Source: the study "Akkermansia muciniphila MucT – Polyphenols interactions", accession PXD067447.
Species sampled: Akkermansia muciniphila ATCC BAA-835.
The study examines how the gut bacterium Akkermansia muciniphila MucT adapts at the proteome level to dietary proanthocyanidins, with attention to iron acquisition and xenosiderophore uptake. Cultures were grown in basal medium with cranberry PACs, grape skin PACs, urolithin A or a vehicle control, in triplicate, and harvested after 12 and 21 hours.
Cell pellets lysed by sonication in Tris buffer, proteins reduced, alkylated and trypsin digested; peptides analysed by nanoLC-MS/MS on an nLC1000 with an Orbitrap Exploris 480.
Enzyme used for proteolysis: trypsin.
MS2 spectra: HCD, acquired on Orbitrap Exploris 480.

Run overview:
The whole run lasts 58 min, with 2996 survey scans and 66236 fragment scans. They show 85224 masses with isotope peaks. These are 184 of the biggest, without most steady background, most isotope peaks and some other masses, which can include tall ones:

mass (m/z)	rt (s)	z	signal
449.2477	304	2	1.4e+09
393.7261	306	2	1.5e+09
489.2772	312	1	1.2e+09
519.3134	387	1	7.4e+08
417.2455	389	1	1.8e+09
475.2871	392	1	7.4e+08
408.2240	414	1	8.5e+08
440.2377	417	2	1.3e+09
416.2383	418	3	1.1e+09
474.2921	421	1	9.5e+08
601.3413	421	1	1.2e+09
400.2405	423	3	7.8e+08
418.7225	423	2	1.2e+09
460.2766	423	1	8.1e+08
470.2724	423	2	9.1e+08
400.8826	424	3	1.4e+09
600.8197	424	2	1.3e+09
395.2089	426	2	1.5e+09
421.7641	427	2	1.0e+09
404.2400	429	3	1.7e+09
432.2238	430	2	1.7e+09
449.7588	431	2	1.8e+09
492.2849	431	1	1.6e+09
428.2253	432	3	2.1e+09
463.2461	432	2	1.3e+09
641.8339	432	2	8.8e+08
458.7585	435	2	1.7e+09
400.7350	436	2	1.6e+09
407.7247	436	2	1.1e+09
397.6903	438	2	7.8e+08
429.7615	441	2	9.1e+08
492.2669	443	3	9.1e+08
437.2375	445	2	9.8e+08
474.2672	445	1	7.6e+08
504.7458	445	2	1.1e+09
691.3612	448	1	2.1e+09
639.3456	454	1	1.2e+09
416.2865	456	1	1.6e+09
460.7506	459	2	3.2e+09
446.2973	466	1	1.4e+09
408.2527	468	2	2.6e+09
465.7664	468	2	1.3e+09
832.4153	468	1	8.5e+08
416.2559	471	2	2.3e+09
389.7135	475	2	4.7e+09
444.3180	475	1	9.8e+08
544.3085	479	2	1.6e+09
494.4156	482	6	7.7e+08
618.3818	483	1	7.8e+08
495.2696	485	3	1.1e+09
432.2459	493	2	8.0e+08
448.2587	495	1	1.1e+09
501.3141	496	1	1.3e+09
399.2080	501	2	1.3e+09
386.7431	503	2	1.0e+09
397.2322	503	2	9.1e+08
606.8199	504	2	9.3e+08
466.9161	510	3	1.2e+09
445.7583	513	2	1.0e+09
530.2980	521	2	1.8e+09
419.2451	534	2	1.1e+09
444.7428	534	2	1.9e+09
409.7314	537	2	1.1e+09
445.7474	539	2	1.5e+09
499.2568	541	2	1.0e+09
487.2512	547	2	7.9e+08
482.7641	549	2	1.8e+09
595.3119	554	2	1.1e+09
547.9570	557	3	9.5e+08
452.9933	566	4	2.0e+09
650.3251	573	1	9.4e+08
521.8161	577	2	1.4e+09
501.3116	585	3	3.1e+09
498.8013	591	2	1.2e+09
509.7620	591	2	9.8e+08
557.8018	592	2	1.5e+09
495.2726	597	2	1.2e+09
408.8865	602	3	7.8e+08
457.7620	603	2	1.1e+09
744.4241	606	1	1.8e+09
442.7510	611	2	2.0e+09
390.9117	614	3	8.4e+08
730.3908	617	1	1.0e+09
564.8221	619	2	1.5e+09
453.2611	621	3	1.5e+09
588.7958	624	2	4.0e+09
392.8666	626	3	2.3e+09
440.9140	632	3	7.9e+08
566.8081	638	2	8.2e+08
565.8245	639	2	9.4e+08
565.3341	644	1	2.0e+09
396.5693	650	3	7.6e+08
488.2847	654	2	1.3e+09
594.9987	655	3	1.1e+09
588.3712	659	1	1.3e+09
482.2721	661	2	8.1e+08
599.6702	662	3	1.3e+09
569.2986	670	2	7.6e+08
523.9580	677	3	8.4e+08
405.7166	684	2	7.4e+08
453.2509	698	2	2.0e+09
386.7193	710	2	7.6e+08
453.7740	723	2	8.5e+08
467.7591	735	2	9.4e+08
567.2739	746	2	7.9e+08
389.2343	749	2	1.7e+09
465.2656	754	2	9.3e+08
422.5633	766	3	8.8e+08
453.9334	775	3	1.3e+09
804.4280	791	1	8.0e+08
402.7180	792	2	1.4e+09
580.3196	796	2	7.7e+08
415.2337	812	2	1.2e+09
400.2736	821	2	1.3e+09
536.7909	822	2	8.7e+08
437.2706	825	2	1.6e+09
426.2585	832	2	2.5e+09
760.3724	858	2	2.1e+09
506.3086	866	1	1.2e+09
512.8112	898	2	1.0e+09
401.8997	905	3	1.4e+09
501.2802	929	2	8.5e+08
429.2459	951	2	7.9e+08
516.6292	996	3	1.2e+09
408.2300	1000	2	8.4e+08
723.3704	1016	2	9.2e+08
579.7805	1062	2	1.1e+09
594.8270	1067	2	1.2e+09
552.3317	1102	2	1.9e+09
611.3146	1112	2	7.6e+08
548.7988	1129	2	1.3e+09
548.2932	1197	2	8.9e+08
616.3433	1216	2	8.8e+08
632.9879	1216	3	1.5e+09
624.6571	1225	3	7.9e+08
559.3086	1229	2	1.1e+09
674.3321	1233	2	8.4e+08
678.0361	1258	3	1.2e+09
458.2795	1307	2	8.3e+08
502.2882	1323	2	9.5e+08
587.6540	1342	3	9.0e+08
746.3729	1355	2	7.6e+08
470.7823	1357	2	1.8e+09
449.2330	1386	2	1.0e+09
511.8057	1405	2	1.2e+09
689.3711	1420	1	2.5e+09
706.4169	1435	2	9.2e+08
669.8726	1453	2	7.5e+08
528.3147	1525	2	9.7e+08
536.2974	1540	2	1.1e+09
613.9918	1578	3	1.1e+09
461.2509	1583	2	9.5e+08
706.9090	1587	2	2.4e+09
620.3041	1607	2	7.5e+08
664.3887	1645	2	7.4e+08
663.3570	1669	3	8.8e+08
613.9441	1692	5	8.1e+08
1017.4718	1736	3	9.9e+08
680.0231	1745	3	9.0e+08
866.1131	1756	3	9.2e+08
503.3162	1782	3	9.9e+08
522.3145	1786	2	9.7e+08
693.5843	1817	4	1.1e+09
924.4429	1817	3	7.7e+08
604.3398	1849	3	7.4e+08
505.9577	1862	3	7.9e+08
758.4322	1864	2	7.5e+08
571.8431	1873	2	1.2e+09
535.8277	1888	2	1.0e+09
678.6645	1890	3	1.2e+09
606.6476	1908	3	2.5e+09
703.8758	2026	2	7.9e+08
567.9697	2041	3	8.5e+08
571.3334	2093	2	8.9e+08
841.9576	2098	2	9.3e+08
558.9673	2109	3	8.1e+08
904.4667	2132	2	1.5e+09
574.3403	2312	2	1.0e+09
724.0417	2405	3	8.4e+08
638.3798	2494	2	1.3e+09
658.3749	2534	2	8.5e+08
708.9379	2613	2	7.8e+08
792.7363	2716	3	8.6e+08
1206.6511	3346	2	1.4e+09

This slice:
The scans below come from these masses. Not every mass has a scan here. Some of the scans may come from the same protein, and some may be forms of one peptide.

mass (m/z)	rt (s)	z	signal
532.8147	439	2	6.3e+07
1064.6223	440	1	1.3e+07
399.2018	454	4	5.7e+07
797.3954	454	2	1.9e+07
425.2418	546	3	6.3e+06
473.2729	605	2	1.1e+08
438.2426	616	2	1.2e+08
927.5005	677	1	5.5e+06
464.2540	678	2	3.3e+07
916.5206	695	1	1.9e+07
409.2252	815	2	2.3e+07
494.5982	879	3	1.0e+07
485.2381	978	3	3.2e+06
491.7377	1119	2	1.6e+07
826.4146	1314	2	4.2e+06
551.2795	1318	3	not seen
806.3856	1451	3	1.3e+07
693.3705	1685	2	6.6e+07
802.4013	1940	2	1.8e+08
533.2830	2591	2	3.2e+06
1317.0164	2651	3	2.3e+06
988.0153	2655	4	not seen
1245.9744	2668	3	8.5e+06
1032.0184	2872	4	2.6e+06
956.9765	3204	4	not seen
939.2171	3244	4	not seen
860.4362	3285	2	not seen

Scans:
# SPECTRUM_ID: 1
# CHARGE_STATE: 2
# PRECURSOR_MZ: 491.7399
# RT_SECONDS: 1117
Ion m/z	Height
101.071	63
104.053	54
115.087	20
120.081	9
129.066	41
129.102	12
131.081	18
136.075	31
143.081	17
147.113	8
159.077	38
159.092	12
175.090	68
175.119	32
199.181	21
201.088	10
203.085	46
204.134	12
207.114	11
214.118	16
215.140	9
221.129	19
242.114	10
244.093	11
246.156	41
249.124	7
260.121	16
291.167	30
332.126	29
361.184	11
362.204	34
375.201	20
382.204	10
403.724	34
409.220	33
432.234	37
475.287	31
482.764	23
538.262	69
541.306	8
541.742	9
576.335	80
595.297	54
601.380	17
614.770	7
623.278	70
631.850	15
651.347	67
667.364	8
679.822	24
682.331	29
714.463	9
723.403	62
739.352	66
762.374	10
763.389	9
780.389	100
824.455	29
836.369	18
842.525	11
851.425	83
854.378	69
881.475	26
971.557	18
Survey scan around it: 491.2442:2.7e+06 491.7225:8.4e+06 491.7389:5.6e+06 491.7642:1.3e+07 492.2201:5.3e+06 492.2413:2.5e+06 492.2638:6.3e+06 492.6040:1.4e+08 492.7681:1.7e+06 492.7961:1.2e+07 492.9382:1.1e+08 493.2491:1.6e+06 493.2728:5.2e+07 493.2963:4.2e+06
Assignments: y1 at 175.119, y2 at 246.156, y3 at 375.201, y4 at 538.262, y5 at 651.347, y6 at 780.389, y7 at 851.425, b2 at 203.085, b3 at 332.126, y6-H2O at 762.374, a2 at 175.090, imm(M) at 104.053, imm(Y) at 136.075
Call: MAELYEAR (very high)
Protein: Tetratricopeptide TPR_2 repeat protein (Amuc_0610, B2UPH0)
Apparently also in the isolation window: TGTFTLASGK/2 at m/z 491.76, with y1 at 147.113, b2 at 159.077, y2 at 204.134, y3 at 291.167, y4 at 362.204, y5 at 475.287, y6 at 576.335, y7 at 723.403, y8 at 824.455, y9 at 881.475

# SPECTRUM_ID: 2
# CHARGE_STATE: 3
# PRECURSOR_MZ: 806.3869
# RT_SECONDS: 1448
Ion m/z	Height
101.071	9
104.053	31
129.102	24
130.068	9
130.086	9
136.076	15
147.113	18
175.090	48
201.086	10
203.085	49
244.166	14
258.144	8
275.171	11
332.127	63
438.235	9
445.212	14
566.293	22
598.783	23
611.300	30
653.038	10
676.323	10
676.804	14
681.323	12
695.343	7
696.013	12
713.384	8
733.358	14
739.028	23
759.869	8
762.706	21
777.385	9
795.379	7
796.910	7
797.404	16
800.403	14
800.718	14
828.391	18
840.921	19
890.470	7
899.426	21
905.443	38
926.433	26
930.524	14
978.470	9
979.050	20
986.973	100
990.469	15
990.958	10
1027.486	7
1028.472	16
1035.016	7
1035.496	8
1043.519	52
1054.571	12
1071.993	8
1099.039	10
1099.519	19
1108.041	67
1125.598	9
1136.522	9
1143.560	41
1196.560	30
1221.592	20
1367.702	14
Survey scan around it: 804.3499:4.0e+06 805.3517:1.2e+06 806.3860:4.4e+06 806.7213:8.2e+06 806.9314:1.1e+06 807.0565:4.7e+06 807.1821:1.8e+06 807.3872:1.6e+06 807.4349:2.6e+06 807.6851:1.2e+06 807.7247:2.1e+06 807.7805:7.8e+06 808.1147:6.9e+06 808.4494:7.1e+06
Assignments: y1 at 147.113, y2 at 275.171, y3 at 438.235, y4 at 566.293, y5 at 681.323, y6 at 828.391, y7 at 899.426, y8 at 1028.472, y10 at 1196.560, y10++ at 598.783, y14++ at 840.921, y15++ at 905.443, y16++ at 986.973, y17++ at 1043.519, y17+++ at 696.013, y18++ at 1108.041, y18+++ at 739.028, y19++ at 1143.560, y19+++ at 762.706, b2 at 203.085, b3 at 332.127, b4 at 445.212, b10 at 1221.592, b10++ at 611.300, b12++ at 695.343, b13++ at 759.869, b14++ at 795.379, b16++ at 926.433, b17++ at 990.469, b18++ at 1071.993, y1-H2O at 129.102, y1-NH3 at 130.086, y2-NH3 at 258.144, y16-NH3++ at 978.470, y18-H2O++ at 1099.039, a2 at 175.090, precursor-NH3+++ at 800.718, internal-AE at 201.086, imm(Q) at 101.071, imm(M) at 104.053, imm(Y) at 136.076
Call: MAELYEARKEPAEAFDQYQK (very high)
Protein: Tetratricopeptide TPR_2 repeat protein (Amuc_0610, B2UPH0)

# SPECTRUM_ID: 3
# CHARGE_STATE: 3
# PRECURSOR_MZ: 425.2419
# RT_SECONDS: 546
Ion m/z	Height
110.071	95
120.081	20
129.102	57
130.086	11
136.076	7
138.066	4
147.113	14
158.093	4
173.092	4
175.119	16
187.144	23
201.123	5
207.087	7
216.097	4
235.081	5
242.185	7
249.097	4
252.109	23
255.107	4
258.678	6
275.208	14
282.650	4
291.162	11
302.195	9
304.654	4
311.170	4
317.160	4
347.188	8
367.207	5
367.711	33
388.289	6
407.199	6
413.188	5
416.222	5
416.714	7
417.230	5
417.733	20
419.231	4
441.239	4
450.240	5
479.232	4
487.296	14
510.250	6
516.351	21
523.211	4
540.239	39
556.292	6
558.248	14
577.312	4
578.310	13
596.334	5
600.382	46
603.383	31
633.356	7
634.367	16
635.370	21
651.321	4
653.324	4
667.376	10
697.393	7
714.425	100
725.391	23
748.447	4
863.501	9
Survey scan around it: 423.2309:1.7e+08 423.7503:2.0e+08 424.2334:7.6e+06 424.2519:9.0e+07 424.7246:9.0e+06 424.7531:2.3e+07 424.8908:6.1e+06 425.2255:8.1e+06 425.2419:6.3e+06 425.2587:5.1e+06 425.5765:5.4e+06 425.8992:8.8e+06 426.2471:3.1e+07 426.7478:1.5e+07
Assignments: y1 at 147.113, y2 at 275.208, y3 at 388.289, y5 at 516.351, y5++ at 258.678, y6 at 603.383, y6++ at 302.195, b5 at 558.248, y1-H2O at 129.102, y1-NH3 at 130.086, b3-H2O at 311.170, b5-H2O at 540.239, b6-H2O at 653.324, a2 at 173.092, precursor-H2O+++ at 419.231, internal-SGA at 216.097
Call: EAKNDLSGAIKK (very high)
Protein: Tetratricopeptide TPR_2 repeat protein (Amuc_0610, B2UPH0)

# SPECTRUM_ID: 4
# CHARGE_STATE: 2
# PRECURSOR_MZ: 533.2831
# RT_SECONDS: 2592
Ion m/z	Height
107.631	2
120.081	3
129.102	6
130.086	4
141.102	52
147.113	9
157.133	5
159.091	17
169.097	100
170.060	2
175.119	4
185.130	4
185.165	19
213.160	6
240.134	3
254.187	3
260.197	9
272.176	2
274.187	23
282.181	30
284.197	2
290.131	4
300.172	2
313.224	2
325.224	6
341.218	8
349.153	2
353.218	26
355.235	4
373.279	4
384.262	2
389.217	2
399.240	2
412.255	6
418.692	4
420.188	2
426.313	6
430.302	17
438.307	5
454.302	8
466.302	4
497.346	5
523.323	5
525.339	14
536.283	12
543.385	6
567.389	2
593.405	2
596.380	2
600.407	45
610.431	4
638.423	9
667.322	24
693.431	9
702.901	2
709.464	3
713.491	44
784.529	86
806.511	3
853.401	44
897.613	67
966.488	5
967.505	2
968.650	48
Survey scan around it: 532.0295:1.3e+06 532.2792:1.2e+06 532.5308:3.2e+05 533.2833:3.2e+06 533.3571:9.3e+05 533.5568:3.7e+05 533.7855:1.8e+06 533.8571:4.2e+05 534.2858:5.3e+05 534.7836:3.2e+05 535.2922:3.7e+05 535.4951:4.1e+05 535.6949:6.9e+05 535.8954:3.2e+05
Assignments: y1 at 175.119, y2 at 274.187, y3 at 389.217, y4 at 536.283, y5 at 667.322, y6 at 853.401, y7 at 966.488, b2 at 213.160, b3 at 399.240, y6-NH3++ at 418.692, a2 at 185.165, imm(F) at 120.081, imm(W) at 159.091
Call: VLWMFDVR (very high)
Protein: Tetratricopeptide TPR_2 repeat protein (Amuc_0610, B2UPH0)

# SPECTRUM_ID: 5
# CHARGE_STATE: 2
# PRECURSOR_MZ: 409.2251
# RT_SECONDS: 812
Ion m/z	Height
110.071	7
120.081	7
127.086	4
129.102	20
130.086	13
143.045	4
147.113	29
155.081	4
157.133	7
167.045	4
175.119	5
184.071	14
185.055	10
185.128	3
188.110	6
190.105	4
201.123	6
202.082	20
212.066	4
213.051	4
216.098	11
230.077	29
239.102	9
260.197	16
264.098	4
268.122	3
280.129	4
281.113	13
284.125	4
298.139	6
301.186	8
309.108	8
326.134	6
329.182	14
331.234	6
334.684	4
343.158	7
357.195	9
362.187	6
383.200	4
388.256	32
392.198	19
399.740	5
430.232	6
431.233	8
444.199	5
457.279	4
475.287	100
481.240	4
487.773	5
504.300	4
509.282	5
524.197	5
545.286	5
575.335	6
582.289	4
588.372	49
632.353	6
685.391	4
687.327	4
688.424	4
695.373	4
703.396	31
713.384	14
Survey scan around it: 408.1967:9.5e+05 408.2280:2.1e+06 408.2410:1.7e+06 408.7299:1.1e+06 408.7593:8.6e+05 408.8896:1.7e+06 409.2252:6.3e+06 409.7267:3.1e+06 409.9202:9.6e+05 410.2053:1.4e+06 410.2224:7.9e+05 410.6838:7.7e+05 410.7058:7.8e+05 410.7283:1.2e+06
Assignments: y1 at 147.113, y2 at 260.197, y3 at 331.234, y4 at 388.256, y5 at 475.287, y6 at 588.372, y7 at 703.396, b2 at 230.077, b3 at 343.158, y1-H2O at 129.102, y1-NH3 at 130.086, y5-H2O at 457.279, y7-H2O at 685.391, b2-H2O at 212.066, b2-NH3 at 213.051, b3-NH3 at 326.134, a2 at 202.082, internal-AI-CO at 157.133, internal-AI at 185.128, internal-LS at 201.123, internal-SGA at 216.098, internal-LSGA at 329.182
Call: NDLSGAIK (very high)
Protein: Tetratricopeptide TPR_2 repeat protein (Amuc_0610, B2UPH0)

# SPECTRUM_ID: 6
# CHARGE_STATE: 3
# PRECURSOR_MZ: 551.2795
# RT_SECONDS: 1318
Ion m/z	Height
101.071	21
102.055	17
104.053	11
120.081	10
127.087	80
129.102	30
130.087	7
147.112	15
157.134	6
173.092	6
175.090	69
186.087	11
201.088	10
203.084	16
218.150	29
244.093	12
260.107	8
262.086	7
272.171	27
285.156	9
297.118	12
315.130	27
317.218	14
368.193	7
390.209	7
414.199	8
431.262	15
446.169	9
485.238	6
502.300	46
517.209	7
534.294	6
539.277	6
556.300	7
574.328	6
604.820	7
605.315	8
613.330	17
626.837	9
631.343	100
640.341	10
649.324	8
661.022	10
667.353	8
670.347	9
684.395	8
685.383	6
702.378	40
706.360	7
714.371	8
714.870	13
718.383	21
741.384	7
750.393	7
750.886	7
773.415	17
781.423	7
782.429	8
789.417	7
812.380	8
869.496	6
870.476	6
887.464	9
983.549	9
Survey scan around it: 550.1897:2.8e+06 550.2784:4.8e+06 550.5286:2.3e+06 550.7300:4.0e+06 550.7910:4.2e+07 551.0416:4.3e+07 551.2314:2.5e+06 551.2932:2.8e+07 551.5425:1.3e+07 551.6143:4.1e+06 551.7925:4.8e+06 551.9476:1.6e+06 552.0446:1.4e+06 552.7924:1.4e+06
Assignments: y3 at 390.209, y5 at 574.328, y6 at 631.343, y7 at 718.383, y8 at 789.417, y6-H2O at 613.330, b2-H2O++ at 120.081, b3-H2O at 368.193, a1 at 101.071, imm(E) at 102.055, imm(M) at 104.053
Call: QKEMAFGAASGALTNR (high)
Protein: Tetratricopeptide TPR_2 repeat protein (Amuc_0610, B2UPH0)
Apparently also in the isolation window: AMQDALKNKEALNAAEANVAK/4 at m/z 550.79, with y1 at 147.112, b2 at 203.084, y2 at 218.150, y3 at 317.218, y4 at 431.262, b4 at 446.169, y5 at 502.300, y7 at 702.378, y8 at 773.415

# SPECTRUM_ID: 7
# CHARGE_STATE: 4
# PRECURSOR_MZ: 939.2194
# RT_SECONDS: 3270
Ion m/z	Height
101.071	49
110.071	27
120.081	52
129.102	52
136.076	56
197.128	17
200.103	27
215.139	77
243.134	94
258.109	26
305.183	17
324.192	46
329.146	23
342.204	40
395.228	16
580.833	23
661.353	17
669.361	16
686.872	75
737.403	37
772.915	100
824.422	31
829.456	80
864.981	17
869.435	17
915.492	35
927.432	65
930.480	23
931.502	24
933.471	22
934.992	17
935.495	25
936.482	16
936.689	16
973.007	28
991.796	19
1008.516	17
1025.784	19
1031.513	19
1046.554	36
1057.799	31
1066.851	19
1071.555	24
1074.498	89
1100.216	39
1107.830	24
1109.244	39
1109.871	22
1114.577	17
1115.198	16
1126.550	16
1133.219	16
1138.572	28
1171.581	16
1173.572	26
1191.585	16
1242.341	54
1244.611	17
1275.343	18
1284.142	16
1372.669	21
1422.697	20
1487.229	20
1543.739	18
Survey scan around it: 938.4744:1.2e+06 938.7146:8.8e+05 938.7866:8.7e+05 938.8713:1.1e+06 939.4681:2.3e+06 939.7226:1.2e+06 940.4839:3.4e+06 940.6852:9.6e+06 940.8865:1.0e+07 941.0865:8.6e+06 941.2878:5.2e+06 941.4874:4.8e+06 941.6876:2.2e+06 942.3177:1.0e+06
Assignments: y3 at 305.183, y6 at 661.353, y7 at 824.422, y8 at 927.432, y9 at 1074.498, y10 at 1173.572, y11 at 1244.611, y24++ at 1372.669, b2 at 243.134, b3 at 342.204, b6 at 669.361, y1-H2O at 129.102, b3-H2O at 324.192, b4-H2O at 395.228, b16-NH3++ at 931.502, a2 at 215.139, internal-ADA at 258.109, internal-ADAA at 329.146, imm(Q) at 101.071, imm(F) at 120.081, imm(Y) at 136.076
Call: ELVAQQLEVAEYYLTKMKDADAAVFCYQEVASK (high)
Protein: Tetratricopeptide TPR_2 repeat protein (Amuc_0610, B2UPH0)

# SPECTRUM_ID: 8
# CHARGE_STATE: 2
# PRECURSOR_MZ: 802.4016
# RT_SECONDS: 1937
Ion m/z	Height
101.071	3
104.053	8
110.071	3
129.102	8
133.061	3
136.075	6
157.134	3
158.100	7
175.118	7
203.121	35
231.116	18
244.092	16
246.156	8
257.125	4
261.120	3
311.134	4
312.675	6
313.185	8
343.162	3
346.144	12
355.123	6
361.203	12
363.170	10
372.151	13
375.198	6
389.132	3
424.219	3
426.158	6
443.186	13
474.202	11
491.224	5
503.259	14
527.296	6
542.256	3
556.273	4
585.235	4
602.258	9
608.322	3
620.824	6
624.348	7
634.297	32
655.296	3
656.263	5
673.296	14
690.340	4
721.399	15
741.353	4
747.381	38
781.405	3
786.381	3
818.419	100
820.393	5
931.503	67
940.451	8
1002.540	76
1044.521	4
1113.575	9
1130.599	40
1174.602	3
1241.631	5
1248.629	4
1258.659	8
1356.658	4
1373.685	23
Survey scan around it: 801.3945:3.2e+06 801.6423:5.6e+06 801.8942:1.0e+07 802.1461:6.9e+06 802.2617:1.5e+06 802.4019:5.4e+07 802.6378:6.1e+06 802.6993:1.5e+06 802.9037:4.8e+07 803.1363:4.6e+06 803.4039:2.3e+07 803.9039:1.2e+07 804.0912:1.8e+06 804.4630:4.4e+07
Assignments: y1 at 175.118, y2 at 246.156, y3 at 375.198, y4 at 503.259, y5 at 634.297, y6 at 747.381, y7 at 818.419, y8 at 931.503, y9 at 1002.540, y10 at 1130.599, y11 at 1258.659, y12 at 1373.685, b2 at 231.116, b3 at 346.144, b4 at 474.202, b5 at 602.258, b6 at 673.296, b7 at 786.381, y10-NH3 at 1113.575, y11-NH3 at 1241.631, y11-H2O++ at 620.824, y12-NH3 at 1356.658, b5-NH3 at 585.235, a2 at 203.121, internal-DQ at 244.092, internal-QQ at 257.125, internal-QAI at 313.185, internal-VDQ at 343.162, internal-DQQ at 372.151, internal-DQQA at 443.186, imm(Q) at 101.071, imm(M) at 104.053
Call: MVDQQAIALMQEAR (very high)
Protein: Tetratricopeptide TPR_2 repeat protein (Amuc_0610, B2UPH0)

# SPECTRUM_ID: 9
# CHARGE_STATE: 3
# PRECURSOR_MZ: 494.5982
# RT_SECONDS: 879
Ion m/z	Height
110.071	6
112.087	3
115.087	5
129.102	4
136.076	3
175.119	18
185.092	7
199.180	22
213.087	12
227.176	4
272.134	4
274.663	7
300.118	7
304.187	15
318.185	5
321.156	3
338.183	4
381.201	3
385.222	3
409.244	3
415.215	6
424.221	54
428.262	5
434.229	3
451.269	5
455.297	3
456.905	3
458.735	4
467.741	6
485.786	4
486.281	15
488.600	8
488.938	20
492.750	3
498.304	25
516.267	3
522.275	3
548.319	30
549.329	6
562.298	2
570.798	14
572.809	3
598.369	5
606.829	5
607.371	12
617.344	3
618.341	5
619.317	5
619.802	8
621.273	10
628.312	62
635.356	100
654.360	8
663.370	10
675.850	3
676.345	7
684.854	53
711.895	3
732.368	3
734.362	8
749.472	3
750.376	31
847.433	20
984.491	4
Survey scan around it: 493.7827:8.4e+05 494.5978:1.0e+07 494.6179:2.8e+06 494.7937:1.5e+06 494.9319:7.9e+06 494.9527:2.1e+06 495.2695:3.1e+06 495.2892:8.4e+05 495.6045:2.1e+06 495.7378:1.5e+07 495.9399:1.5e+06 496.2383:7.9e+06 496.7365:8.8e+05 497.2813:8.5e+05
Assignments: y1 at 175.119, y2 at 338.183, y3 at 451.269, y4 at 548.319, y4++ at 274.663, y6 at 750.376, y8 at 984.491, y8++ at 492.750, y9++ at 570.798, y10++ at 628.312, y11++ at 684.854, y11+++ at 456.905, b2 at 227.176, b4 at 498.304, b5 at 635.356, b5++ at 318.185, b7++ at 424.221, b8++ at 467.741, b9++ at 516.267, b10++ at 572.809, y2-NH3 at 321.156, y6-H2O at 732.368, y10-NH3++ at 619.802, y11-H2O++ at 675.850, y11-NH3++ at 676.345, b5-NH3 at 618.341, b7-H2O++ at 415.215, b8-H2O++ at 458.735, a2 at 199.180, a5 at 607.371, precursor-H2O+++ at 488.600, internal-SP at 185.092, internal-PD at 213.087, internal-DR at 272.134, internal-PDS at 300.118, internal-IDR at 385.222, internal-IDRH at 522.275, imm(H) at 110.071, imm(R-NH3) at 112.087, imm(Y) at 136.076
Call: LIDRHPDSPLYR (high)
Protein: Tetratricopeptide TPR_2 repeat protein (Amuc_0610, B2UPH0)

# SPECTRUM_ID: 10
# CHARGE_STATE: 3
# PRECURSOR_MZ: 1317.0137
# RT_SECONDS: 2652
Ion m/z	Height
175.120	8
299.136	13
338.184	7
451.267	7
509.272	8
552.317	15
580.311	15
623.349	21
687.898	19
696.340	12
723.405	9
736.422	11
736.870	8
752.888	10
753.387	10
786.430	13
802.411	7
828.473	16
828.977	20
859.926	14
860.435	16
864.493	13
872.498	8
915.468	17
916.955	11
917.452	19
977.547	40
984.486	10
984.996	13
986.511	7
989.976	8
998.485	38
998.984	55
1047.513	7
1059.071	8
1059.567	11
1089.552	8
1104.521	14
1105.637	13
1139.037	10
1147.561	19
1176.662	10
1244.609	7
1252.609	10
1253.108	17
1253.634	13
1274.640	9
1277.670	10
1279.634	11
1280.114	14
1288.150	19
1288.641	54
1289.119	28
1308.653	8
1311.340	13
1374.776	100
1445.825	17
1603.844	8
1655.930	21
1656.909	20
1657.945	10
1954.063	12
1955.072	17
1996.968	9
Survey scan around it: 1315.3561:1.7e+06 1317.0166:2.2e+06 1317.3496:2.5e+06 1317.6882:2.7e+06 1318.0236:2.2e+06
Assignments: y1 at 175.120, y2 at 338.184, y3 at 451.267, y4 at 552.317, y5 at 623.349, y6 at 736.422, y7 at 864.493, y9 at 1105.637, y10 at 1176.662, y12 at 1374.776, y12++ at 687.898, y13 at 1445.825, y13++ at 723.405, y15 at 1655.930, y15++ at 828.473, y18 at 1954.063, y18++ at 977.547, y19++ at 1059.071, b7 at 786.430, b8 at 915.468, b9 at 986.511, b12++ at 696.340, b13++ at 752.888, b14 at 1603.844, b14++ at 802.411, b15++ at 859.926, b16++ at 916.955, b17++ at 998.485, b20++ at 1147.561, b22++ at 1252.609, b23++ at 1288.150, b17-NH3++ at 989.976, b20-NH3++ at 1139.037, b23-NH3++ at 1279.634, precursor-NH3+++ at 1311.340, internal-PNS at 299.136, internal-PNSPL at 509.272, internal-PNSPLA at 580.311, b13++ iso1 at 753.387, y15++ iso1 at 828.977, b15++ iso1 at 860.435, b16++ iso1 at 917.452, b17++ iso1 at 998.984, y19++ iso1 at 1059.567, b22++ iso1 at 1253.108, b23++ iso1 at 1288.641, y18 iso1 at 1955.072
Call: GRMKEAIEAYQNLVDNYPNSPLAPTAQLQIATLYR (very high)
Protein: Tetratricopeptide TPR_2 repeat protein (Amuc_0610, B2UPH0)

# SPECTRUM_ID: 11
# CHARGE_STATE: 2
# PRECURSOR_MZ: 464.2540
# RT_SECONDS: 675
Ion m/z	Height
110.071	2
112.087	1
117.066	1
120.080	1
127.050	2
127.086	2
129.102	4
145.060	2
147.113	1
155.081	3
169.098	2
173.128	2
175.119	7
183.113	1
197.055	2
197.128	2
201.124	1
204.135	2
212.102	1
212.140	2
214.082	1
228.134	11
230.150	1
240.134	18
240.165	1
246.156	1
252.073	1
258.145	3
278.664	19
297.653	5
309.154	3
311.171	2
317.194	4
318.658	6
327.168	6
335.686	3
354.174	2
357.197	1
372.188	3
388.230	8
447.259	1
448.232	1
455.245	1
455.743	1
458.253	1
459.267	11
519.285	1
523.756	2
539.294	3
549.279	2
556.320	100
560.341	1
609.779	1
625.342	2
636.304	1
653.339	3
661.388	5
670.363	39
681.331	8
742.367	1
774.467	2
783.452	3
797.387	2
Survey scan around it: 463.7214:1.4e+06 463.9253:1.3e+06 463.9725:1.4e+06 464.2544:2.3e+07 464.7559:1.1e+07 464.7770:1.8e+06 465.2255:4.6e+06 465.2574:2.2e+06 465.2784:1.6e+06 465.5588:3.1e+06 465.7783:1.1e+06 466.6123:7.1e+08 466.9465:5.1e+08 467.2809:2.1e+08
Assignments: y1 at 175.119, y2 at 246.156, y3 at 317.194, y4 at 388.230, y5 at 459.267, y6 at 556.320, y6++ at 278.664, y7 at 670.363, y7++ at 335.686, y8 at 783.452, b2 at 145.060, b3 at 258.145, b4 at 372.188, y6-NH3 at 539.294, y7-NH3 at 653.339, y7-NH3++ at 327.168, b2-H2O at 127.050, b3-H2O at 240.134, b4-H2O at 354.174, a2 at 117.066, a3 at 230.150, precursor-H2O++ at 455.245, precursor-NH3++ at 455.743, internal-PA at 169.098, internal-SI-CO at 173.128, internal-SI-H2O at 183.113, internal-SI at 201.124, internal-NP at 212.102, internal-IN at 228.134, internal-PAAA at 311.171, imm(R-NH3) at 112.087
Call: GSINPAAAAR (very high)
Protein: Tetratricopeptide TPR_2 repeat protein (Amuc_0610, B2UPH0)
Apparently also in the isolation window: GPITLDGKK/2 at m/z 464.78, with y1 at 147.113, b2 at 155.081, y4 at 447.259, y5 at 560.341, y6 at 661.388, y7 at 774.467

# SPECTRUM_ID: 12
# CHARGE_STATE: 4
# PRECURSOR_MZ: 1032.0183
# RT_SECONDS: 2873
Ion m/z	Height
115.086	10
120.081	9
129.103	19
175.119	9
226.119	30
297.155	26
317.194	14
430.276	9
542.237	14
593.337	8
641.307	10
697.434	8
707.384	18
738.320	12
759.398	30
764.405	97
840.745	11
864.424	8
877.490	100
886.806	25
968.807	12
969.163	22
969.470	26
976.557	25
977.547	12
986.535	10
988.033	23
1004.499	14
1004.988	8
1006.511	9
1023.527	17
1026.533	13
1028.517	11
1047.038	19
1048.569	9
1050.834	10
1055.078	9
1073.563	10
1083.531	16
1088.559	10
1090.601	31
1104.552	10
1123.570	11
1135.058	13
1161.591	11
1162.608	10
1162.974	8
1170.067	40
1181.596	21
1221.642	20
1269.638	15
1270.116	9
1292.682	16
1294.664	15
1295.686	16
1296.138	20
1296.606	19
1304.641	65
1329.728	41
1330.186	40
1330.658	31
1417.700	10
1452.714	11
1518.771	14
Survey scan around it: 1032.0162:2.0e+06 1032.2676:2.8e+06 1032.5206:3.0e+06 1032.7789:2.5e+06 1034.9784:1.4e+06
Assignments: y1 at 175.119, y3 at 317.194, y4 at 430.276, y5 at 593.337, y6 at 707.384, y7 at 764.405, y8 at 877.490, y9 at 976.557, y10 at 1090.601, y11 at 1221.642, y12 at 1292.682, y14++ at 759.398, b20++ at 1170.067, b23++ at 1304.641, b26+++ at 968.807, b29+++ at 1083.531, internal-PQ at 226.119, internal-APQ at 297.155, internal-PQAMN at 542.237, internal-PQAMNV at 641.307
Call: MDPTNVTEWLKHVRDNAPYAPTAPQAMNVLGNYLAAR (high)
Protein: Tetratricopeptide TPR_2 repeat protein (Amuc_0610, B2UPH0)

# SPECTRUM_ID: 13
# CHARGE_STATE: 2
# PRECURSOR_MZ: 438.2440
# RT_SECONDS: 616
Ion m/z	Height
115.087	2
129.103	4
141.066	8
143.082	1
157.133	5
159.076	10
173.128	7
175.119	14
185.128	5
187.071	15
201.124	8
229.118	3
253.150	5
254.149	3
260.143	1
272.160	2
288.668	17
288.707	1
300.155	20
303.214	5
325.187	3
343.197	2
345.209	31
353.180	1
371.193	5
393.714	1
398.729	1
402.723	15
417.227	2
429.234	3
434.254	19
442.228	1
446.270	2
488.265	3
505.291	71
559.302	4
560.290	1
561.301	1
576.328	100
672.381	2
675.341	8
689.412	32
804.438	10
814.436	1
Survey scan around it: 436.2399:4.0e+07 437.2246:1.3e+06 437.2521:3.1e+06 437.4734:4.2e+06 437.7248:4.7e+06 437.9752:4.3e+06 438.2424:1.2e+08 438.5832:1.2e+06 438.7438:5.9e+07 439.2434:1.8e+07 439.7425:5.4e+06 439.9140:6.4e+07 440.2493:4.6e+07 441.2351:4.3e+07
Assignments: y1 at 175.119, y2 at 303.214, y3 at 434.254, y4 at 505.291, y4++ at 253.150, y5 at 576.328, y5++ at 288.668, y6 at 689.412, y6++ at 345.209, y7 at 804.438, y7++ at 402.723, b2 at 187.071, b3 at 300.155, b4 at 371.193, b5 at 442.228, y3-NH3 at 417.227, y4-NH3 at 488.265, y5-NH3 at 559.302, y6-NH3 at 672.381, y7-H2O++ at 393.714, b4-H2O at 353.180, a2 at 159.076, a3 at 272.160, a4 at 343.197, precursor-H2O++ at 429.234, internal-AA-CO at 115.087, internal-AA at 143.082, internal-LA-CO at 157.133, internal-LA at 185.128, internal-DL-CO at 201.124, internal-DL at 229.118, internal-MK at 260.143
Call: ADLAAMKR (very high)
Protein: Tetratricopeptide TPR_2 repeat protein (Amuc_0610, B2UPH0)

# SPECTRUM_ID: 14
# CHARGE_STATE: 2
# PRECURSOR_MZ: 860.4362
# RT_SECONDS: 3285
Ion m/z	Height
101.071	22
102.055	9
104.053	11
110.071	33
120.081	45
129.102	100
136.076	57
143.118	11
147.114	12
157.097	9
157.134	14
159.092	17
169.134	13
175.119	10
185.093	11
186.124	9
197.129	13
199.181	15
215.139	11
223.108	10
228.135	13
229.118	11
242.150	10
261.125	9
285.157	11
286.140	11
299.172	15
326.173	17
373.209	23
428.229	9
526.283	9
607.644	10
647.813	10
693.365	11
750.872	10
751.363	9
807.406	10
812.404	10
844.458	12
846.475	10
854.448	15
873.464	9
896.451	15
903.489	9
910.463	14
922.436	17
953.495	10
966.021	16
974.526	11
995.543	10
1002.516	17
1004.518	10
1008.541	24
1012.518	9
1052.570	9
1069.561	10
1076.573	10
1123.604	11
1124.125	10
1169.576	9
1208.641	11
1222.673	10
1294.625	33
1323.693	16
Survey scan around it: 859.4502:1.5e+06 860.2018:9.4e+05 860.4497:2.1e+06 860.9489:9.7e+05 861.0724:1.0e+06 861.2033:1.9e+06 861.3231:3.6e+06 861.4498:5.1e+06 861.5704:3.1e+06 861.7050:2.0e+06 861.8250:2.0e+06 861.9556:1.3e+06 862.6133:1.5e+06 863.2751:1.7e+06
Assignments: none made
Call: no reliable match

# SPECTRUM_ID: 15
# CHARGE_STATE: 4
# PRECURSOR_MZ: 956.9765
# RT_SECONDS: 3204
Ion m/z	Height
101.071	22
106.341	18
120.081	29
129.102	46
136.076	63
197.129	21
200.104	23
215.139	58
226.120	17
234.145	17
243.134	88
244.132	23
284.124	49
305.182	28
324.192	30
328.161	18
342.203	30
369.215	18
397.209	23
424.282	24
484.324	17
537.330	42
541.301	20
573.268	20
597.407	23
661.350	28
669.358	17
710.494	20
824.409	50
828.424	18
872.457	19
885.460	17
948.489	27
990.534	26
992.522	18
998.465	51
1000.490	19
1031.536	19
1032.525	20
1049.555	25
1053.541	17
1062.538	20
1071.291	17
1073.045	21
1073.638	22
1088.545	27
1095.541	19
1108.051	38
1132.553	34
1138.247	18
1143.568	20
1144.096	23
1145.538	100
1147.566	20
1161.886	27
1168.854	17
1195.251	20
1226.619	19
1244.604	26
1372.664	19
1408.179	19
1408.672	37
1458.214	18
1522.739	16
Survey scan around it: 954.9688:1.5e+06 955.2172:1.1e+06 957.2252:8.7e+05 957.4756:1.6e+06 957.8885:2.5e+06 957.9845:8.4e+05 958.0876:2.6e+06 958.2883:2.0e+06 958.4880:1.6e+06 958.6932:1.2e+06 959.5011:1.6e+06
Assignments: y2 at 234.145, y3 at 305.182, y6 at 661.350, y7 at 824.409, y8 at 998.465, y9 at 1145.538, y9++ at 573.268, y10 at 1244.604, y19++ at 1088.545, y21++ at 1226.619, y23++ at 1372.664, y24++ at 1408.179, y28+++ at 1095.541, y30+++ at 1161.886, b2 at 243.134, b3 at 342.203, b5 at 541.301, b6 at 669.358, y1-H2O at 129.102, b3-H2O at 324.192, b9-H2O at 992.522, a2 at 215.139, internal-AQ at 200.104, internal-KD at 244.132, internal-AQQ at 328.161, imm(Q) at 101.071, imm(F) at 120.081, imm(Y) at 136.076, y24++ iso1 at 1408.672
Call: ELVAQQLEVAEYYLTKMKDADAAVFC(pam)YQEVASK (low)
Protein: Tetratricopeptide TPR_2 repeat protein (Amuc_0610, B2UPH0), if the peptide is right

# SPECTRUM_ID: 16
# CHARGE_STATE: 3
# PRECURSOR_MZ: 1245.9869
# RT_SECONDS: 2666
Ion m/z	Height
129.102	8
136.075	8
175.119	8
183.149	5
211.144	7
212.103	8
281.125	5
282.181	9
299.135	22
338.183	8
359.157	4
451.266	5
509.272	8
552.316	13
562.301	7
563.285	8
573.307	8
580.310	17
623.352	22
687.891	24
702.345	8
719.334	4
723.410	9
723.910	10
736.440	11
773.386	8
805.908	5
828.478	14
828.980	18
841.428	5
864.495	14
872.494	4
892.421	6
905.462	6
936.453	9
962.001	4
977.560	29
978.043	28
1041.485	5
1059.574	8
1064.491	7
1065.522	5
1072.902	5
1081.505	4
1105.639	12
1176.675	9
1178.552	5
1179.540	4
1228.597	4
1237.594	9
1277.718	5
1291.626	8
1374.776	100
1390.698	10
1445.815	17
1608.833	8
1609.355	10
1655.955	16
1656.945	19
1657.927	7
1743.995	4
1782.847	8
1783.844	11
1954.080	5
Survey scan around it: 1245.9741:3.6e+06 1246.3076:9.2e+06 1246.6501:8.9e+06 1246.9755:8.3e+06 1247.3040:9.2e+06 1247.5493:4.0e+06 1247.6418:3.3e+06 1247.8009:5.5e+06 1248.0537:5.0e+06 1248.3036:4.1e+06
Against scan 10, this peptide measures about 213.08 Da lighter. Recurring here: scan 10's y10, y12, y12++, y13, y13++, y15, y15++ and y18.
Assignments: y1 at 175.119, y2 at 338.183, y3 at 451.266, y4 at 552.316, y5 at 623.352, y6 at 736.440, y7 at 864.495, y9 at 1105.639, y10 at 1176.675, y11 at 1277.718, y12 at 1374.776, y12++ at 687.891, y13 at 1445.815, y13++ at 723.410, y15 at 1655.955, y15++ at 828.478, y18 at 1954.080, b5 at 573.307, b6 at 702.345, b7 at 773.386, b8 at 936.453, b10 at 1178.552, b11 at 1291.626, b12 at 1390.698, b15 at 1782.847, internal-PL-CO at 183.149, internal-PL at 211.144, internal-PN at 212.103, internal-PNS-H2O at 281.125, internal-PLA at 282.181, internal-PNS at 299.135, internal-PNSPL at 509.272, internal-PNSPLA at 580.310, imm(Y) at 136.075, y13++ iso1 at 723.910, y15++ iso1 at 828.980, y15 iso1 at 1656.945, b15 iso1 at 1783.844
Call: MKEAIEAYQNLVDNYPNSPLAPTAQLQIATLYR (high)
Protein: Tetratricopeptide TPR_2 repeat protein (Amuc_0610, B2UPH0)

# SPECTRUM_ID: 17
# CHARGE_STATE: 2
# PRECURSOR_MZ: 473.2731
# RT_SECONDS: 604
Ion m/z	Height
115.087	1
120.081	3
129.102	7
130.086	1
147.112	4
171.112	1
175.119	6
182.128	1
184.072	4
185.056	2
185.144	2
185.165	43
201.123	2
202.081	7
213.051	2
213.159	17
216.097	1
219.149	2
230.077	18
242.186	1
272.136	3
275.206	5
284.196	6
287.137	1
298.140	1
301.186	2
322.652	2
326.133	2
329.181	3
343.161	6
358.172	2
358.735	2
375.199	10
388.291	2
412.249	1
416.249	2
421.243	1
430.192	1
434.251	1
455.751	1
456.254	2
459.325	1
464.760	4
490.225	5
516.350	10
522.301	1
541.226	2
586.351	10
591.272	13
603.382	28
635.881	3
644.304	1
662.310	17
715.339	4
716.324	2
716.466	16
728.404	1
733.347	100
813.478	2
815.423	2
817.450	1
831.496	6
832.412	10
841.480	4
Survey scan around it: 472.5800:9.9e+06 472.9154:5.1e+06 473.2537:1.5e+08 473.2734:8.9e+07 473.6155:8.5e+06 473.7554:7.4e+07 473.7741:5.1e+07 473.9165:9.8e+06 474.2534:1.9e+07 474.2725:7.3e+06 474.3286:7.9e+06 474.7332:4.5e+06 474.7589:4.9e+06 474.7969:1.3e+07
Against scan 5, this peptide measures about 128.10 Da heavier. Shared peaks include that scan's b2, b3 and y1. Shifted by that mass: scan 5's y2 to 388.291 (y3 here), y3 to 459.325 (y4 here), y4 to 516.350 (y5 here), y5 to 603.382 (y6 here), y6 to 716.466 (y7 here).
Assignments: y1 at 147.112, y2 at 275.206, y3 at 388.291, y4 at 459.325, y5 at 516.350, y6 at 603.382, y7 at 716.466, y7++ at 358.735, y8 at 831.496, y8++ at 416.249, b2 at 230.077, b3 at 343.161, b4 at 430.192, y1-H2O at 129.102, y1-NH3 at 130.086, y6-NH3 at 586.351, y8-H2O at 813.478, b2-NH3 at 213.051, b3-NH3 at 326.133, b6-NH3 at 541.226, a2 at 202.081, precursor-NH3++ at 464.760, internal-SGA at 216.097, internal-LSGA at 329.181
Call: NDLSGAIKK (very high)
Protein: Tetratricopeptide TPR_2 repeat protein (Amuc_0610, B2UPH0)
Apparently also in the isolation window: LVAATDAER/2 at m/z 473.25, with y1 at 175.119, b2 at 213.159, b3 at 284.196, y3 at 375.199, y4 at 490.225, y5 at 591.272, y6 at 662.310, y7 at 733.347, y8 at 832.412

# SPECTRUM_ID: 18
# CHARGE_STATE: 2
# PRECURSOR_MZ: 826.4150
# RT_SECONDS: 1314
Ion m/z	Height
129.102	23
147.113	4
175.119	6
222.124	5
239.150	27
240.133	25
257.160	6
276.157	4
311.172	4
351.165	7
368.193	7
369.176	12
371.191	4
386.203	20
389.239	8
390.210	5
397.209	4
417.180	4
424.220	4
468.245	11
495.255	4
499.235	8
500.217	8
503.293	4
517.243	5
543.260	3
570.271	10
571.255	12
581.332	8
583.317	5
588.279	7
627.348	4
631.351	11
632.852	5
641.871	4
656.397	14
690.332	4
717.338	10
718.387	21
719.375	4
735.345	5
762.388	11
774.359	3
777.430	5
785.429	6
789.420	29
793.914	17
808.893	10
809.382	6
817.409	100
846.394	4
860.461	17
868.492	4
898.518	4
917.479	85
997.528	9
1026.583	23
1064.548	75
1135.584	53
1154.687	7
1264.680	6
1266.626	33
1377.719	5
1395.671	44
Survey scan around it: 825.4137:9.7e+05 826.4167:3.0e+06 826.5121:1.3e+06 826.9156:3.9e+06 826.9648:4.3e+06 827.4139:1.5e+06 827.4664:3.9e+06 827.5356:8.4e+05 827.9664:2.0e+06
Same neutral mass as scan 6, in a different charge state and at about the same time. Recurring here: that scan's y3, y6, y7 and y8.
Assignments: y1 at 175.119, y3 at 390.210, y4 at 503.293, y6 at 631.351, y7 at 718.387, y8 at 789.420, y9 at 860.461, y10 at 917.479, y11 at 1064.548, y12 at 1135.584, y13 at 1266.626, y14 at 1395.671, y15++ at 762.388, b2 at 257.160, b3 at 386.203, b4 at 517.243, b5 at 588.279, b6 at 735.345, b2-H2O at 239.150, b2-NH3 at 240.133, b3-H2O at 368.193, b3-NH3 at 369.176, b4-H2O at 499.235, b4-NH3 at 500.217, b5-H2O at 570.271, b5-NH3 at 571.255, b6-H2O at 717.338, b7-H2O at 774.359, precursor-H2O++ at 817.409
Call: QKEMAFGAASGALTNR (very high)
Protein: Tetratricopeptide TPR_2 repeat protein (Amuc_0610, B2UPH0)
Apparently also in the isolation window: VGVDQKGAIEPAVLEK/2 at m/z 826.96, with y1 at 147.113, y2 at 276.157, b4 at 371.191, y3 at 389.239, b6 at 627.348, y6 at 656.397, b9 at 868.492, y8 at 898.518, b10 at 997.528, y10 at 1026.583

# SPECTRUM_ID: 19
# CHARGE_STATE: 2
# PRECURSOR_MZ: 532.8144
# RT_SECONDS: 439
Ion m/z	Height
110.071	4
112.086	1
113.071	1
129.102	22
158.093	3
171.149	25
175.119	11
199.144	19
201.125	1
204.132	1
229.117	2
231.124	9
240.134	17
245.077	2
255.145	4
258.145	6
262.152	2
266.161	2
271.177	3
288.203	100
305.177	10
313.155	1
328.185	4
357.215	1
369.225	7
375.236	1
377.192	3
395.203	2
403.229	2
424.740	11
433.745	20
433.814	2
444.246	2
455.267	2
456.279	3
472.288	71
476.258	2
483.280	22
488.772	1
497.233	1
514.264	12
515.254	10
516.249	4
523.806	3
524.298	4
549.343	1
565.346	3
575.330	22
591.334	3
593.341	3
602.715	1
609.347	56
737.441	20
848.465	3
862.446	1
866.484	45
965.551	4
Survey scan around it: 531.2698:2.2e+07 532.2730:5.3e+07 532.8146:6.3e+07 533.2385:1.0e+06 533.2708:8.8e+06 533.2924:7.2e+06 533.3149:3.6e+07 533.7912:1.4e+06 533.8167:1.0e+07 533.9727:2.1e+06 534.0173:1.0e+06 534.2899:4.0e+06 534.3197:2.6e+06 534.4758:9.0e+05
Assignments: y1 at 175.119, y2 at 262.152, y3 at 375.236, y4 at 472.288, y5 at 609.347, y5++ at 305.177, y6 at 737.441, y6++ at 369.225, y7 at 866.484, y7++ at 433.745, y8 at 965.551, y8++ at 483.280, b2 at 199.144, b3 at 328.185, b4 at 456.279, b5 at 593.341, y1-NH3 at 158.093, y5-H2O at 591.334, y7-H2O at 848.465, y7-H2O++ at 424.740, b5-H2O at 575.330, a2 at 171.149, a5 at 565.346, precursor-H2O++ at 523.806, precursor-NH3++ at 524.298, internal-LS at 201.125, internal-VE at 229.117, internal-EK-H2O at 240.134, internal-EK at 258.145, internal-KH at 266.161, internal-VEK at 357.215, internal-EKH-H2O at 377.192, internal-EKH at 395.203, imm(H) at 110.071, imm(R-NH3) at 112.086
Call: VVEKHPLSR (very high)
Protein: Tetratricopeptide TPR_2 repeat protein (Amuc_0610, B2UPH0)

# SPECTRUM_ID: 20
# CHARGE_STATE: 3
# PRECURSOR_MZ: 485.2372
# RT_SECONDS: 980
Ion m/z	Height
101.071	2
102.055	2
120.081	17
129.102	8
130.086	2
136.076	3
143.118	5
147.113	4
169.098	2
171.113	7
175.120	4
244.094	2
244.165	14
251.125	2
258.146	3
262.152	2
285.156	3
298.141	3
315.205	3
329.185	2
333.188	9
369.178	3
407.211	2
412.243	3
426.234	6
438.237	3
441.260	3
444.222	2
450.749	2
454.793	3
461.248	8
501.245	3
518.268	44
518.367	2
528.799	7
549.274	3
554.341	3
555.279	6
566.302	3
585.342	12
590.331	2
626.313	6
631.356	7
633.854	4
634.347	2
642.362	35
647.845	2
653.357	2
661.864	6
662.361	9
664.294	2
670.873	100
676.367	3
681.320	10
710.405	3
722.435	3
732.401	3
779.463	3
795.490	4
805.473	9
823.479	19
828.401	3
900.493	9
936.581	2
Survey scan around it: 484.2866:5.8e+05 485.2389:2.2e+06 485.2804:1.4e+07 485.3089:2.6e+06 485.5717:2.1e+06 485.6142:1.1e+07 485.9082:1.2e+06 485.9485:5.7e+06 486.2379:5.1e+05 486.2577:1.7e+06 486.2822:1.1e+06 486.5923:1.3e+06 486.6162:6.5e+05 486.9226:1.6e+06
Compared with scan 2, this peptide measures about 963.45 Da lighter. Shared peaks include that scan's y1, y3, y4, y5 and y6. Moved by the same mass: scan 2's b10 to 258.146 (b2 here).
Assignments: y1 at 147.113, y3 at 438.237, y4 at 566.302, y5 at 681.320, y6 at 828.401, b2 at 258.146, b4 at 426.234, b5 at 555.279, b6 at 626.313, y1-H2O at 129.102, y1-NH3 at 130.086, y4-NH3 at 549.274, y5-NH3 at 664.294, b3-H2O++ at 169.098, imm(Q) at 101.071, imm(E) at 102.055, imm(F) at 120.081, imm(Y) at 136.076
Call: KEPAEAFDQYQK (very high)
Protein: Tetratricopeptide TPR_2 repeat protein (Amuc_0610, B2UPH0)
Apparently also in the isolation window: LGNIRPATIGQASR/3 at m/z 485.28, with b2 at 171.113, y1 at 175.120, y2 at 262.152, b3 at 285.156, y3 at 333.188, y4 at 461.248, y5 at 518.268, b5 at 554.341, y6 at 631.356, b7 at 722.435, y7 at 732.401, b8 at 823.479, y9 at 900.493

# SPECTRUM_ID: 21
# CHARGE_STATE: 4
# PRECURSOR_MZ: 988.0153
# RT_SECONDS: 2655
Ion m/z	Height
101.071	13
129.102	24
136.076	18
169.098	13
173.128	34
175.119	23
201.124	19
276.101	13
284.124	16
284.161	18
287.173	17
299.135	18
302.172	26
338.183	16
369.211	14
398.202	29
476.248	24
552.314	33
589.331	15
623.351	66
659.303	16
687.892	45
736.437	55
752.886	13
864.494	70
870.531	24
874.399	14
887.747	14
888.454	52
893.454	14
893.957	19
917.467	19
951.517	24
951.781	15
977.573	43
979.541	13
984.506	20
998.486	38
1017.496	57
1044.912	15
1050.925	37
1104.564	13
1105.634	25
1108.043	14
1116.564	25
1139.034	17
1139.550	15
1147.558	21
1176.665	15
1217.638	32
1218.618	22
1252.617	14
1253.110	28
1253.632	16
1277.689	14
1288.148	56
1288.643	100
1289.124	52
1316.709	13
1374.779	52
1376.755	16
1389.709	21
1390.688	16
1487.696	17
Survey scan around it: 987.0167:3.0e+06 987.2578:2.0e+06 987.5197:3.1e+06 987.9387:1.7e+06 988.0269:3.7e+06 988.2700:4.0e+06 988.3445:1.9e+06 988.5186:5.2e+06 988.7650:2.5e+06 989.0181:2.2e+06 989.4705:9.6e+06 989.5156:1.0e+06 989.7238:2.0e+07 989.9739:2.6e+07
Same neutral mass as scan 10, at another charge and at about the same time. Recurring here: that scan's y4, y5, y6, y7, y9, y10, y12 and y12++.
Assignments: y1 at 175.119, y2 at 338.183, y4 at 552.314, y5 at 623.351, y6 at 736.437, y7 at 864.494, y8 at 977.573, y9 at 1105.634, y10 at 1176.665, y12 at 1374.779, y12++ at 687.892, b13++ at 752.886, b17++ at 998.486, b20++ at 1147.558, b22++ at 1252.617, b23++ at 1288.148, b20-NH3++ at 1139.034, internal-PNS at 299.135, internal-SPLA at 369.211, internal-PTAQ at 398.202, imm(Q) at 101.071, imm(Y) at 136.076, b22++ iso1 at 1253.110, b23++ iso1 at 1288.643
Call: GRMKEAIEAYQNLVDNYPNSPLAPTAQLQIATLYR (high)
Protein: Tetratricopeptide TPR_2 repeat protein (Amuc_0610, B2UPH0)

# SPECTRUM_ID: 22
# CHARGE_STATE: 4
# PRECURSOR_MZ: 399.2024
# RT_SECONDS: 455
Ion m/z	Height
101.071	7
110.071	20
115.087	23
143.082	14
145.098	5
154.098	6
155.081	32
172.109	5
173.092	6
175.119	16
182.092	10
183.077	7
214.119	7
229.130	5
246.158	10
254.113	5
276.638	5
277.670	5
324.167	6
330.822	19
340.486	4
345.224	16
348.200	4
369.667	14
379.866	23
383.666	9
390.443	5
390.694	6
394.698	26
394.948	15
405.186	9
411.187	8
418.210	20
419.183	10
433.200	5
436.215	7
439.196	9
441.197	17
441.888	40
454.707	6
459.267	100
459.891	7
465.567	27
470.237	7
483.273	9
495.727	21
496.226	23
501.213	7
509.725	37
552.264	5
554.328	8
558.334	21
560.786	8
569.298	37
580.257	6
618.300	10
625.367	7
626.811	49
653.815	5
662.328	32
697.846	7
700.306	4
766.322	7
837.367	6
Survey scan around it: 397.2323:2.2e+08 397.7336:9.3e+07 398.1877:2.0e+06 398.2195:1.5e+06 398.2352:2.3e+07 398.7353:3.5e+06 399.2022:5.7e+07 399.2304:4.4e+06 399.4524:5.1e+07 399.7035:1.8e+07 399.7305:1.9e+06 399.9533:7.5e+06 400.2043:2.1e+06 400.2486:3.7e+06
Assignments: y1 at 175.119, y2 at 246.158, y3 at 345.224, y4 at 459.267, y5 at 558.334, y6++ at 348.200, y8++ at 483.273, y10++ at 569.298, y10+++ at 379.866, y11++ at 626.811, y11+++ at 418.210, y12++ at 662.328, y12+++ at 441.888, y13++ at 697.846, y13+++ at 465.567, y2-NH3 at 229.130, y10-NH3++ at 560.786, y11-NH3++ at 618.300, y12-NH3++ at 653.815, b2-H2O at 182.092, b2-NH3 at 183.077, b3-NH3 at 254.113, b4-H2O at 324.167, b5-H2O at 439.196, b9-H2O++ at 441.197, b10-H2O++ at 509.725, a1 at 101.071, a2 at 172.109, precursor-H2O++++ at 394.698, precursor-NH3++++ at 394.948, internal-AA-CO at 115.087, internal-AA at 143.082, internal-VN at 214.119, imm(H) at 110.071
Call: QAAADGDRNHVNVAR (very high)
Protein: Tetratricopeptide TPR_2 repeat protein (Amuc_0610, B2UPH0)

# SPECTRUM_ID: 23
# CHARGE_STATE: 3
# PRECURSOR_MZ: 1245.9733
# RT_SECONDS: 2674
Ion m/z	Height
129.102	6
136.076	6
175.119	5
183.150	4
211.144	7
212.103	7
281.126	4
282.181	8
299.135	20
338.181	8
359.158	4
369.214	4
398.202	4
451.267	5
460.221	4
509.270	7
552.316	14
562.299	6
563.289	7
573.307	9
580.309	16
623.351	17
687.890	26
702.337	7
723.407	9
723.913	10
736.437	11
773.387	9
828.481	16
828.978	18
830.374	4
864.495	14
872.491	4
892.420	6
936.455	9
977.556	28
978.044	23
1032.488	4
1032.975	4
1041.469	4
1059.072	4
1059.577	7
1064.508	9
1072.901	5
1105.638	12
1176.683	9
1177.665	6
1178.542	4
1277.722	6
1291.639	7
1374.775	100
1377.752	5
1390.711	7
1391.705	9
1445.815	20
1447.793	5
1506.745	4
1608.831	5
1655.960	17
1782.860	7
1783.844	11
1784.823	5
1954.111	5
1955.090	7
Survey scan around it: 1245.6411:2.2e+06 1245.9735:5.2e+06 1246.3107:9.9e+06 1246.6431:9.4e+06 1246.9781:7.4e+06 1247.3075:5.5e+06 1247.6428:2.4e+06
Same precursor as scan 16 and at about the same time. The peaks in common include that scan's y10, y11, y12, y12++, y13, y13++, y15 and y15++.
Assignments: y1 at 175.119, y2 at 338.181, y3 at 451.267, y4 at 552.316, y5 at 623.351, y6 at 736.437, y7 at 864.495, y9 at 1105.638, y10 at 1176.683, y11 at 1277.722, y12 at 1374.775, y12++ at 687.890, y13 at 1445.815, y13++ at 723.407, y15 at 1655.960, y15++ at 828.481, y18++ at 977.556, y19++ at 1059.072, b4 at 460.221, b5 at 573.307, b7 at 773.387, b8 at 936.455, b9 at 1064.508, b10 at 1178.542, b11 at 1291.639, b12 at 1390.711, b15 at 1782.860, b18-NH3++ at 1032.488, internal-PL-CO at 183.150, internal-PL at 211.144, internal-PN at 212.103, internal-PNS-H2O at 281.126, internal-PLA at 282.181, internal-PNS at 299.135, internal-SPLA at 369.214, internal-PTAQ at 398.202, internal-PNSPL at 509.270, internal-PNSPLA at 580.309, imm(Y) at 136.076, y13++ iso1 at 723.913, y15++ iso1 at 828.978, y19++ iso1 at 1059.577, b12 iso1 at 1391.705
Call: MKEAIEAYQNLVDNYPNSPLAPTAQLQIATLYR (very high)
Protein: Tetratricopeptide TPR_2 repeat protein (Amuc_0610, B2UPH0)

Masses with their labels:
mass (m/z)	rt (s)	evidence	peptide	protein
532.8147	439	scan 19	VVEKHPLSR	Tetratricopeptide TPR_2 repeat protein (B2UPH0)
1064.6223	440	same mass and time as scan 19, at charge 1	VVEKHPLSR	Tetratricopeptide TPR_2 repeat protein (B2UPH0)
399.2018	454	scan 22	QAAADGDRNHVNVAR	Tetratricopeptide TPR_2 repeat protein (B2UPH0)
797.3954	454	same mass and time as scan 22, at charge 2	QAAADGDRNHVNVAR	Tetratricopeptide TPR_2 repeat protein (B2UPH0)
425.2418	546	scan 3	EAKNDLSGAIKK	Tetratricopeptide TPR_2 repeat protein (B2UPH0)
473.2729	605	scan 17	NDLSGAIKK	Tetratricopeptide TPR_2 repeat protein (B2UPH0)
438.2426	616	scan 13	ADLAAMKR	Tetratricopeptide TPR_2 repeat protein (B2UPH0)
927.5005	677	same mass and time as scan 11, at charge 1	GSINPAAAAR	Tetratricopeptide TPR_2 repeat protein (B2UPH0)
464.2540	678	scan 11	GSINPAAAAR	Tetratricopeptide TPR_2 repeat protein (B2UPH0)
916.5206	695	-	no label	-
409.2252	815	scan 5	NDLSGAIK	Tetratricopeptide TPR_2 repeat protein (B2UPH0)
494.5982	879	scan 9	LIDRHPDSPLYR	Tetratricopeptide TPR_2 repeat protein (B2UPH0)
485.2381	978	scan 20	KEPAEAFDQYQK	Tetratricopeptide TPR_2 repeat protein (B2UPH0)
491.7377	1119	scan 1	MAELYEAR	Tetratricopeptide TPR_2 repeat protein (B2UPH0)
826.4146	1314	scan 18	QKEMAFGAASGALTNR	Tetratricopeptide TPR_2 repeat protein (B2UPH0)
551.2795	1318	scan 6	QKEMAFGAASGALTNR	Tetratricopeptide TPR_2 repeat protein (B2UPH0)
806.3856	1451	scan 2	MAELYEARKEPAEAFDQYQK	Tetratricopeptide TPR_2 repeat protein (B2UPH0)
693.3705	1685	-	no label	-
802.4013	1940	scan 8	MVDQQAIALMQEAR	Tetratricopeptide TPR_2 repeat protein (B2UPH0)
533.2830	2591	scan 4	VLWMFDVR	Tetratricopeptide TPR_2 repeat protein (B2UPH0)
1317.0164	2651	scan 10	GRMKEAIEAYQNLVDNYPNSPLAPTAQLQIATLYR	Tetratricopeptide TPR_2 repeat protein (B2UPH0)
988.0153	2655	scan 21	GRMKEAIEAYQNLVDNYPNSPLAPTAQLQIATLYR	Tetratricopeptide TPR_2 repeat protein (B2UPH0)
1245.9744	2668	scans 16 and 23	MKEAIEAYQNLVDNYPNSPLAPTAQLQIATLYR	Tetratricopeptide TPR_2 repeat protein (B2UPH0)
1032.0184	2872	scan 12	MDPTNVTEWLKHVRDNAPYAPTAPQAMNVLGNYLAAR	Tetratricopeptide TPR_2 repeat protein (B2UPH0)
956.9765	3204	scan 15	ELVAQQLEVAEYYLTKMKDADAAVFC(pam)YQEVASK (only a guess)	Tetratricopeptide TPR_2 repeat protein (B2UPH0), if the peptide is right
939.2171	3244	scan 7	ELVAQQLEVAEYYLTKMKDADAAVFCYQEVASK	Tetratricopeptide TPR_2 repeat protein (B2UPH0)
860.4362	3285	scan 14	no label	-

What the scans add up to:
- Scans 1, 2, 3, 4, 5, 6, 7, 8, 9, 10, 11, 12, 13, 16, 17, 18, 19, 20, 21, 22 and 23: 18 peptides of Tetratricopeptide TPR_2 repeat protein (Amuc_0610, B2UPH0). These scans cover residues 35-48, 51-62, 66-74, 83-114, 120-230 and 253-303 of its 316 residues. Scan 15 may belong here too.